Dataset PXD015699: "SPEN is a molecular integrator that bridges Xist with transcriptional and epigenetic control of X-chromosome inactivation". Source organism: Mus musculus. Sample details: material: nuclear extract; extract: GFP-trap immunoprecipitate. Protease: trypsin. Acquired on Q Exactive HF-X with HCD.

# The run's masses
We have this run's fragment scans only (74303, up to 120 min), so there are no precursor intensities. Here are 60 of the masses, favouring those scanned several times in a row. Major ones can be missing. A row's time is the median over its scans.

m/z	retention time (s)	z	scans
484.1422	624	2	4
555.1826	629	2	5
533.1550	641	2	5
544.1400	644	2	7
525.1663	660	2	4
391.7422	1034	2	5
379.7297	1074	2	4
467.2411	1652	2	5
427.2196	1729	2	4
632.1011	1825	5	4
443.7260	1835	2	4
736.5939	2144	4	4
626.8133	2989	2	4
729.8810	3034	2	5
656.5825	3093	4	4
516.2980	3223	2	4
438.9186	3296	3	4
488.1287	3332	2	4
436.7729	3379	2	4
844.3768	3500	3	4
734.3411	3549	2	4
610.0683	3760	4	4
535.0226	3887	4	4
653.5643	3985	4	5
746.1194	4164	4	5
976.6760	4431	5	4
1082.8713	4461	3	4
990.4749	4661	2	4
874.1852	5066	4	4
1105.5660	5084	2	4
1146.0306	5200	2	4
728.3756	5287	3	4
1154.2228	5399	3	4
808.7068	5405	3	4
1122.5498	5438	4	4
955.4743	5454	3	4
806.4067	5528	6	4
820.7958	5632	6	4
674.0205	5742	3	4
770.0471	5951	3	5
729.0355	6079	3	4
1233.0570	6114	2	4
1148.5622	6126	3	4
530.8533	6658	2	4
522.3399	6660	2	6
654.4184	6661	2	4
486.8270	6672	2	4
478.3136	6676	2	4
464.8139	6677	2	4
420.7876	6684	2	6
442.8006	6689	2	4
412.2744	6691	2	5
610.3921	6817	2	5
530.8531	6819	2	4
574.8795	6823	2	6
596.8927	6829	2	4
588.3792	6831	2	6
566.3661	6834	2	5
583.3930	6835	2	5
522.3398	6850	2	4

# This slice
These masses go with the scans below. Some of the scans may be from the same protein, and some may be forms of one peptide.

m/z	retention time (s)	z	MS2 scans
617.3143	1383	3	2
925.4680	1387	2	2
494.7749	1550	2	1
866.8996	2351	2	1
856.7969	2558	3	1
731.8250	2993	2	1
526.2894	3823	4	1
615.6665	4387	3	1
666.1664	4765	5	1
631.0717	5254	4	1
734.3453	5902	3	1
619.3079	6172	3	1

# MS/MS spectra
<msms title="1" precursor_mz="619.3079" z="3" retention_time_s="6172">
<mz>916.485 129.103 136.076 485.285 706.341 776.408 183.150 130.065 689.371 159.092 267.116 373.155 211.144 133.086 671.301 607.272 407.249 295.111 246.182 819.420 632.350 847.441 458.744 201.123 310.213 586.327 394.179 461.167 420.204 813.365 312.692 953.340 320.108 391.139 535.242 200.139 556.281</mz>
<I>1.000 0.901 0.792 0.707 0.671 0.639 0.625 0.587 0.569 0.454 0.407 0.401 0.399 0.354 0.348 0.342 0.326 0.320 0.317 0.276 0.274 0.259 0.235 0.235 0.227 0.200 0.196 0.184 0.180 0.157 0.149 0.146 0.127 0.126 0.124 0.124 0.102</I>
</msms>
Fragment matches:
ion	m/z
y8	916.485
y1-H2O	129.103
imm(Y)	136.076
y6	706.341
imm(W)	159.092
a2	267.116
y5	607.272
b2	295.111
y2	246.182
y7	819.420
y8++	458.744
internal-VPL	310.213
b3	394.179
internal-VMDD	461.167
internal-PLVMD	556.281
Top candidate: MYVFGGWVPLVMDDVK (probable)
From: Host cell factor 1 (Hcfc1, Q61191)

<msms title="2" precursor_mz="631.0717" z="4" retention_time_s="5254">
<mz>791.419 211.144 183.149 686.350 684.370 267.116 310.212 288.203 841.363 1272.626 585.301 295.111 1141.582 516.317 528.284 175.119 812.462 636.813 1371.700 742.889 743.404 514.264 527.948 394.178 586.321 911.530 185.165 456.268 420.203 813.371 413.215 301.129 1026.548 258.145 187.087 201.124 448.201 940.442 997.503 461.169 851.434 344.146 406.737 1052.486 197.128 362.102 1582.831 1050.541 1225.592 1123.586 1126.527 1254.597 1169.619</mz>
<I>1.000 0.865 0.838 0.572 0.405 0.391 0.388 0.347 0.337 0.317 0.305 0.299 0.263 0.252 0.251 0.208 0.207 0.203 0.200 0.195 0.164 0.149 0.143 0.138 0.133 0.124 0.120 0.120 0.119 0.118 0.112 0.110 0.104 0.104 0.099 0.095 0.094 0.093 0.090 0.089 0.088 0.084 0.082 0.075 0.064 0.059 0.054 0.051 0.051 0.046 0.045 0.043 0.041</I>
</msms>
Against scan 1, the neutral mass is about 665.36 Da heavier. Shared peaks include scan 1's b2 and b3. Shifted by that mass, divided by the ion's charge: scan 1's y2 to 911.530 (y8 here), y5 to 1272.626 (y11 here), y6 to 1371.700 (y12 here), y8++ to 791.419 (y14++ here).
Fragment matches:
ion	m/z
y14++	791.419
internal-PL	211.144
internal-PL-CO	183.149
y12++	686.350
y6	684.370
a2	267.116
internal-VPL	310.212
b7	841.363
y11	1272.626
y5	585.301
b2	295.111
y10	1141.582
y14+++ M+1	528.284
y7	812.462
y11++	636.813
y12	1371.700
y13++	742.889
y4	514.264
y14+++	527.948
b3	394.178
y8	911.530
y8++	456.268
a7	813.371
y3	413.215
internal-GGW	301.129
y9	1026.548
y2-H2O	258.145
b8	940.442
internal-VMDD	461.169
y7++	406.737
internal-VP	197.128
internal-MDD	362.102
y10-H2O	1123.586
y11-H2O	1254.597
Top candidate: MYVFGGWVPLVMDDVKVATHEK (confident)
From: Host cell factor 1 (Hcfc1, Q61191)

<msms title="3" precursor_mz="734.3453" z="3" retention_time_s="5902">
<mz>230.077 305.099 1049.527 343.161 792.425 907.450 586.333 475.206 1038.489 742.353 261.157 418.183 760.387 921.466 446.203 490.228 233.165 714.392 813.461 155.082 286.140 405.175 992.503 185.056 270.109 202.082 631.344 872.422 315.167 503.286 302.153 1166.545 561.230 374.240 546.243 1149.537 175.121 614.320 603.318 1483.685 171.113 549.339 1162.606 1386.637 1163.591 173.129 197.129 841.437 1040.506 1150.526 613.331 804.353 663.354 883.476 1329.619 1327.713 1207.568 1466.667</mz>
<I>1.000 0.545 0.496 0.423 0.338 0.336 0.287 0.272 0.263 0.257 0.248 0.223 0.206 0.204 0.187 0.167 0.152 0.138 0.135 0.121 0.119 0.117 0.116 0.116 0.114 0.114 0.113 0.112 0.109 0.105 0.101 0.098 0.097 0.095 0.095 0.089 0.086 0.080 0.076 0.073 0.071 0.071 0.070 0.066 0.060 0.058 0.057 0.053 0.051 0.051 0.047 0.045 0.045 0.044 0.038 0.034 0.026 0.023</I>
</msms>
Fragment matches:
ion	m/z
b2	230.077
b3	343.161
y7	907.450
y8	1038.489
y12++	742.353
y2	261.157
y6	760.387
internal-PGYQ	446.203
b4	490.228
internal-PG	155.082
internal-FEQ	405.175
internal-DPG	270.109
a2	202.082
y5	631.344
b8	872.422
a3	315.167
y4	503.286
y9	1166.545
y3	374.240
y9-NH3	1149.537
y5-NH3	614.320
b5	603.318
y12	1483.685
y11	1386.637
y5-H2O	613.331
y10	1329.619
y12-NH3	1466.667
Top candidate: DNIFIDPGYQMFEQELNK (confident)
From: Zinc finger MYM-type protein 2 (Zmym2, Q9CU65)

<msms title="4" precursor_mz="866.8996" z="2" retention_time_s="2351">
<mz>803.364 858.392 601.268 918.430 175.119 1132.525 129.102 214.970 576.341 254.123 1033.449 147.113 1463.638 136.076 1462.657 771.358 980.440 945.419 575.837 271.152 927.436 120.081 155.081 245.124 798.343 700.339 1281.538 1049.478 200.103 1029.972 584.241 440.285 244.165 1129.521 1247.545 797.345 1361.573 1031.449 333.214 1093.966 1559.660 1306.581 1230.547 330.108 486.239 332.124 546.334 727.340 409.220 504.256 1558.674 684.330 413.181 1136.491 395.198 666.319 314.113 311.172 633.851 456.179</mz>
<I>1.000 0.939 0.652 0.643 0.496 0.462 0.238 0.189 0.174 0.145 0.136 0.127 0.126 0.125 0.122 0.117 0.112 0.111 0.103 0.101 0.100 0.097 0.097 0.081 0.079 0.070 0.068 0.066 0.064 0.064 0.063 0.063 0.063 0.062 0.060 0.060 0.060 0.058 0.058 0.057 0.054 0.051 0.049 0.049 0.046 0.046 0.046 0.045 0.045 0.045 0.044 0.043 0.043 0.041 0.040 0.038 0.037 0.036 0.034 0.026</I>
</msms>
Fragment matches:
ion	m/z
prec-NH3++	858.392
b5	601.268
y8	918.430
y1	175.119
y10	1132.525
b2-NH3	254.123
y9	1033.449
y13	1462.657
y7	771.358
b8-NH3	945.419
b2	271.152
imm(F)	120.081
y2-NH3	245.124
b7-NH3	798.343
b6	700.339
b9	1049.478
b5-NH3	584.241
y11	1247.545
b7-H2O	797.345
y12	1361.573
b9-H2O	1031.449
b12-H2O	1306.581
y11-NH3	1230.547
b4	486.239
y3	409.220
b14	1558.674
y6	684.330
b10	1136.491
y6-H2O	666.319
Top candidate: NRTNDVDFSSSTFSR (confident)
From: Zinc finger MYM-type protein 2 (Zmym2, Q9CU65)

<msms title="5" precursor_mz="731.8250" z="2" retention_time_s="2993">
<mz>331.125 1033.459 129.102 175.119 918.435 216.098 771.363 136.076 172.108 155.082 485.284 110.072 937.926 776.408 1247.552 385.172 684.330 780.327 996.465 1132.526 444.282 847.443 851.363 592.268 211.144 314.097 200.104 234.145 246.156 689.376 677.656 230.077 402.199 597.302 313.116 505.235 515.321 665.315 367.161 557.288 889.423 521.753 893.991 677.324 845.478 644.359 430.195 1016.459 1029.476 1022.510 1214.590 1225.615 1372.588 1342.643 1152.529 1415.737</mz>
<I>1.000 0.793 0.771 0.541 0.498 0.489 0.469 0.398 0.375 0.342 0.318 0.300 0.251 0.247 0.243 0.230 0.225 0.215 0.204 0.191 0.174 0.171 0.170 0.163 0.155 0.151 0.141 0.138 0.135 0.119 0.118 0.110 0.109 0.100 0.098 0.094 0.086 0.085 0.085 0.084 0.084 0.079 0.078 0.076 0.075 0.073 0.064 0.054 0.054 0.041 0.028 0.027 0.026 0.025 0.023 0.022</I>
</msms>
Compared with scan 4, this peptide measures about 270.15 Da lighter. Recurring here: that scan's y1, y6, y7, y8, y9, y10 and y11. Moved by the same mass: that scan's b5 to 331.125 (b3 here), b6 to 430.195 (b4 here).
Fragment matches:
ion	m/z
b3	331.125
y9	1033.459
y1	175.119
y8	918.435
b2	216.098
y7	771.363
y11	1247.552
y6	684.330
y10	1132.526
b3-NH3	314.097
internal-ND	230.077
a4	402.199
y5	597.302
b3-H2O	313.116
b4	430.195
Top candidate: TNDVDFSSSTFSR (confident)
From: Zinc finger MYM-type protein 2 (Zmym2, Q9CU65)

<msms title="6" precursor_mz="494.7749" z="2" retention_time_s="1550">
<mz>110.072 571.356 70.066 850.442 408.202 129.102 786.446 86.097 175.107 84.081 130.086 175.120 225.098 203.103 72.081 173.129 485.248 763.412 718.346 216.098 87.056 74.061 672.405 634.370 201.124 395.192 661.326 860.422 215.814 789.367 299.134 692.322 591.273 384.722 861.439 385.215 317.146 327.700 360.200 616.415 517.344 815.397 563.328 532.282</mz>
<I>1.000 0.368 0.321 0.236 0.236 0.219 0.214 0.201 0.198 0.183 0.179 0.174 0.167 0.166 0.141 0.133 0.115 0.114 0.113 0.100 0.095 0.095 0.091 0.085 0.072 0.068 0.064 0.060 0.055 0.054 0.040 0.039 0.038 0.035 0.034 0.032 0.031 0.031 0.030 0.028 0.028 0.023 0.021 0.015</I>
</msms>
Fragment matches:
ion	m/z
y5	571.356
imm(P)	70.066
y7	786.446
a2	175.107
y1	175.120
b2	203.103
imm(V)	72.081
imm(N)	87.056
a1	74.061
y6	672.405
b3-H2O	299.134
y7-H2O++	384.722
y7-NH3++	385.215
b3	317.146
y6-H2O++	327.700
Top candidate: TTNTPTVVR (confident)
From: Host cell factor 1 (Hcfc1, Q61191)

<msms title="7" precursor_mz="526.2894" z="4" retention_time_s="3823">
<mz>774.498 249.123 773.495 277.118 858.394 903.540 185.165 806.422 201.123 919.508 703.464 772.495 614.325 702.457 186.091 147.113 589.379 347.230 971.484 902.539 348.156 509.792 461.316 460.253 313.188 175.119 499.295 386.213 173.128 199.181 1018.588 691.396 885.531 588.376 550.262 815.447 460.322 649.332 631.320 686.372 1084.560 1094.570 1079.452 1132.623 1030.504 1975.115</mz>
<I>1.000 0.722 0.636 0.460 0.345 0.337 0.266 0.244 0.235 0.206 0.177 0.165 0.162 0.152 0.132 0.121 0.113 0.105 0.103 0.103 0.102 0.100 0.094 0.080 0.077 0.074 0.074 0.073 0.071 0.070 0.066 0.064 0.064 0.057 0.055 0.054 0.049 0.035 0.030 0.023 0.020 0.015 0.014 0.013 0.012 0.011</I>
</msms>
Fragment matches:
ion	m/z
b7	858.394
y7	806.422
y8	919.508
b5	614.325
y1	147.113
b8	971.484
y9++	509.792
y8++	460.253
b4	499.295
b3	386.213
y9	1018.588
y6	691.396
b9	1084.560
Top candidate: TRQLDEDLLVLDELKSSK (confident)
From: Zinc finger MYM-type protein 2 (Zmym2, Q9CU65)

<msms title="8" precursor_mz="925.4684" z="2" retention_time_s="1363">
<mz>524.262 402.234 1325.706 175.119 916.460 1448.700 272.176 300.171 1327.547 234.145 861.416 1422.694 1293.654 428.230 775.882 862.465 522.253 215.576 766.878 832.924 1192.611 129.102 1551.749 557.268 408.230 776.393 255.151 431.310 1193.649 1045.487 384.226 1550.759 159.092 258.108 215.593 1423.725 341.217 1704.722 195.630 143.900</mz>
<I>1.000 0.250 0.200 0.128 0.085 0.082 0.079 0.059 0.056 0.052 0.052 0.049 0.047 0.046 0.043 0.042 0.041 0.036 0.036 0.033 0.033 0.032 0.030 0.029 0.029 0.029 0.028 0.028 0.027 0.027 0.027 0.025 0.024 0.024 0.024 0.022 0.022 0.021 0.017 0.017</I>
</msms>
Fragment matches:
ion	m/z
y4	402.234
prec-H2O++	916.460
b13	1448.700
a2	272.176
b2	300.171
y2	234.145
y14	1422.694
y13	1293.654
b3	428.230
y15++	775.882
y9	862.465
y15-H2O++	766.878
y12	1192.611
y1-H2O	129.102
b4	557.268
y4-H2O	384.226
y15	1550.759
imm(W)	159.092
Top candidate: WLQETSKDSSGTKPASK (probable)
From: Host cell factor 1 (Hcfc1, Q61191)

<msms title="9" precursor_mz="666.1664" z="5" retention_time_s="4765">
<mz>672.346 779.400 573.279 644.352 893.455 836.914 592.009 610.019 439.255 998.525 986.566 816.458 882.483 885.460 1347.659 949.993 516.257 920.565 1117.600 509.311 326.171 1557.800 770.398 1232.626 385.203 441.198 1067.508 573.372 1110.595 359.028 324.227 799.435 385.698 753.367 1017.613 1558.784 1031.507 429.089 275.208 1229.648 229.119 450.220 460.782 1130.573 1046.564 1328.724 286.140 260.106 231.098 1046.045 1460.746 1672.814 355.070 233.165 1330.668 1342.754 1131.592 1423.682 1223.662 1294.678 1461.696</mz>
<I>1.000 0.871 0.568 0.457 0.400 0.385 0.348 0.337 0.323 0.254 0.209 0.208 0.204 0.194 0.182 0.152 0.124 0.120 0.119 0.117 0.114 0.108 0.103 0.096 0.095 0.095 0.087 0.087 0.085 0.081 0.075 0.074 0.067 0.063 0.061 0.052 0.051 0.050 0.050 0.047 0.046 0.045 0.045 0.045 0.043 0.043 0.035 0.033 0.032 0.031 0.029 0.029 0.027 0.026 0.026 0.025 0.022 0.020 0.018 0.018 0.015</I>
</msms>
Fragment matches:
ion	m/z
y9	920.565
y10++	509.311
b8-H2O	770.398
y10	1017.613
y9++	460.782
b2	260.106
y13	1342.754
Top candidate: MQAAATLTEVANGIESLGVKPDLPPPPSKAPVK (possible)
From: Host cell factor 1 (Hcfc1, Q61191), if the peptide is right

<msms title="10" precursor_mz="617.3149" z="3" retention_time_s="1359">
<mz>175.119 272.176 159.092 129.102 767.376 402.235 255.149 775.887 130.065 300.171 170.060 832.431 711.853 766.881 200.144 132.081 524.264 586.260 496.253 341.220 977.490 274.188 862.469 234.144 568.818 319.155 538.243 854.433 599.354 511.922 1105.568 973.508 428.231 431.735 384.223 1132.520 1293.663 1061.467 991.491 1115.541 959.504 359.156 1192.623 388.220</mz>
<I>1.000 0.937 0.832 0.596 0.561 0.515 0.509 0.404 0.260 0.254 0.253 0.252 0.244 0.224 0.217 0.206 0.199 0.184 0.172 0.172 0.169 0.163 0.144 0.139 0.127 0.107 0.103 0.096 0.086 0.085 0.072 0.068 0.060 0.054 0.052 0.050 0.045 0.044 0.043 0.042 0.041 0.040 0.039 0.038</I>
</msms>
Same neutral mass as scan 8, in a different charge state and at about the same time. The peaks in common include that scan's b2, b3, y2, y4, y9, y12, y13 and y15++.
Fragment matches:
ion	m/z
a2	272.176
imm(W)	159.092
y1-H2O	129.102
y15-NH3++	767.376
y4	402.235
y15++	775.887
b2	300.171
y16++	832.431
y14++	711.853
y15-H2O++	766.881
y10	977.490
y9	862.469
y2	234.144
y11	1105.568
b3	428.231
y9++	431.735
y4-H2O	384.223
y13	1293.663
internal-QET	359.156
y12	1192.623
y8++	388.220
Top candidate: WLQETSKDSSGTKPASK (confident)
From: Host cell factor 1 (Hcfc1, Q61191)

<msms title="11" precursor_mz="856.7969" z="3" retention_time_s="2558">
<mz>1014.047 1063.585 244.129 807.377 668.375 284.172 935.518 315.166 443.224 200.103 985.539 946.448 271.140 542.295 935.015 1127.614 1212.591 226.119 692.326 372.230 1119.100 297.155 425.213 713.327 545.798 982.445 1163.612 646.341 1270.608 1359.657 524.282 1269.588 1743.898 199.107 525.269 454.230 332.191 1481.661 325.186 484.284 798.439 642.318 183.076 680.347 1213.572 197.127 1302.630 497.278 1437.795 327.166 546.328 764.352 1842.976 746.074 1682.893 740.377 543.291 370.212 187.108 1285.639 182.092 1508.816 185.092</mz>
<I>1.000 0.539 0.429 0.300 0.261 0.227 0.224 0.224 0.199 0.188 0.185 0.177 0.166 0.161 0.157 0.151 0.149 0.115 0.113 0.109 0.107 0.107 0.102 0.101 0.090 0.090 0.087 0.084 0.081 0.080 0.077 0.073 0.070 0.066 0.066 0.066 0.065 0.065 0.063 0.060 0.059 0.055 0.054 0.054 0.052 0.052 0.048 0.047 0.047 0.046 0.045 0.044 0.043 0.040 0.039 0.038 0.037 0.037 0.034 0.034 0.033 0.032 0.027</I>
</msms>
Fragment matches:
ion	m/z
y20++	1014.047
y21++	1063.585
b3	244.129
y2	284.172
y18++ M+1	935.518
b4	315.166
b5	443.224
internal-AQ	200.103
y19++	985.539
internal-AAQ	271.140
b6	542.295
y18++	935.015
y22++	1127.614
b3-H2O	226.119
y22-NH3++	1119.100
b4-H2O	297.155
b5-H2O	425.213
b6-H2O	524.282
b6-NH3	525.269
y4	484.284
y15++	798.439
y13	1437.795
y16	1682.893
internal-SV	187.108
Top candidate: TAAAQVGTSVSSAANTSTRPIITVHK (probable)
From: Host cell factor 1 (Hcfc1, Q61191)

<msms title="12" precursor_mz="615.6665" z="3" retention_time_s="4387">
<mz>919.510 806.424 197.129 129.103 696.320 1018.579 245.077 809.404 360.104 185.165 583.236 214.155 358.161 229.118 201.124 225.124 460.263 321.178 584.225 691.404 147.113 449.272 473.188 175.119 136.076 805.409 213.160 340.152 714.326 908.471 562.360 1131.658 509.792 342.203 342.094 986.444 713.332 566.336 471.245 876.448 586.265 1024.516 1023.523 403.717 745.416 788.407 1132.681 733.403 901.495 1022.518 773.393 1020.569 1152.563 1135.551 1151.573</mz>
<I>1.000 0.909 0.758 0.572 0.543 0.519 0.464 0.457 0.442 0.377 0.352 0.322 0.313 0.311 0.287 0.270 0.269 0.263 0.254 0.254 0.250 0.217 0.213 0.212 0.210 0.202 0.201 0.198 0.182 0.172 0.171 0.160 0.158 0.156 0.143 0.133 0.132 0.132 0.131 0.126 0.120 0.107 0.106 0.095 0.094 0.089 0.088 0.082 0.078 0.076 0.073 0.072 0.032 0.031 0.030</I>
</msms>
Compared with scan 7, the neutral mass is about 257.15 Da lighter. The peaks in common include that scan's y1, y6, y7, y8, y8++, y9 and y9++. Shifted by that mass: that scan's b8 to 714.326 (b6 here).
Fragment matches:
ion	m/z
y8	919.510
y7	806.424
y1-H2O	129.103
b6-H2O	696.320
y9	1018.579
internal-DE	245.077
b7-H2O	809.404
internal-DED	360.104
internal-LV-CO	185.165
b5-H2O	583.236
a2	214.155
internal-LDE	358.161
internal-LD	229.118
internal-LD-CO	201.124
b2-NH3	225.124
y8++	460.263
y3	321.178
b5-NH3	584.225
y6	691.404
y1	147.113
y4	449.272
internal-LDED	473.188
internal-LV	213.160
b3-NH3	340.152
b6	714.326
b8-H2O	908.471
y5	562.360
y10	1131.658
y9++	509.792
internal-DLL	342.203
internal-DED-H2O	342.094
y10++	566.336
internal-EDLL	471.245
y7++	403.717
y7-H2O	788.407
y8-H2O	901.495
Top candidate: QLDEDLLVLDELKSSK (confident)
From: Zinc finger MYM-type protein 2 (Zmym2, Q9CU65)

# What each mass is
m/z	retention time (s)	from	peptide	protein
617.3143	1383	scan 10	WLQETSKDSSGTKPASK	Hcfc1
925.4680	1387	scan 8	WLQETSKDSSGTKPASK	Hcfc1
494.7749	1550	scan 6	TTNTPTVVR	Hcfc1
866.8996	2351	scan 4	NRTNDVDFSSSTFSR	Zmym2
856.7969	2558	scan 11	TAAAQVGTSVSSAANTSTRPIITVHK	Hcfc1
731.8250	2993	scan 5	TNDVDFSSSTFSR	Zmym2
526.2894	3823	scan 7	TRQLDEDLLVLDELKSSK	Zmym2
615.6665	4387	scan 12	QLDEDLLVLDELKSSK	Zmym2
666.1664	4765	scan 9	MQAAATLTEVANGIESLGVKPDLPPPPSKAPVK (uncertain)	Hcfc1, if the peptide is right
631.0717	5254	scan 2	MYVFGGWVPLVMDDVKVATHEK	Hcfc1
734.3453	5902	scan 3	DNIFIDPGYQMFEQELNK	Zmym2
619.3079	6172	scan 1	MYVFGGWVPLVMDDVK	Hcfc1

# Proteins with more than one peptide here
- Scans 1, 2, 6, 8, 10 and 11: 5 peptides of Host cell factor 1 (Hcfc1, Q61191). These scans cover residues 267-288, 612-637, 1138-1146 and 2009-2025 of its 2045 residues. Scan 9 may belong here too.
- Scans 3, 4, 5, 7 and 12: 5 peptides of Zinc finger MYM-type protein 2 (Zmym2, Q9CU65). These scans cover residues 148-162, 1084-1101 and 1159-1176 of its 1376 residues.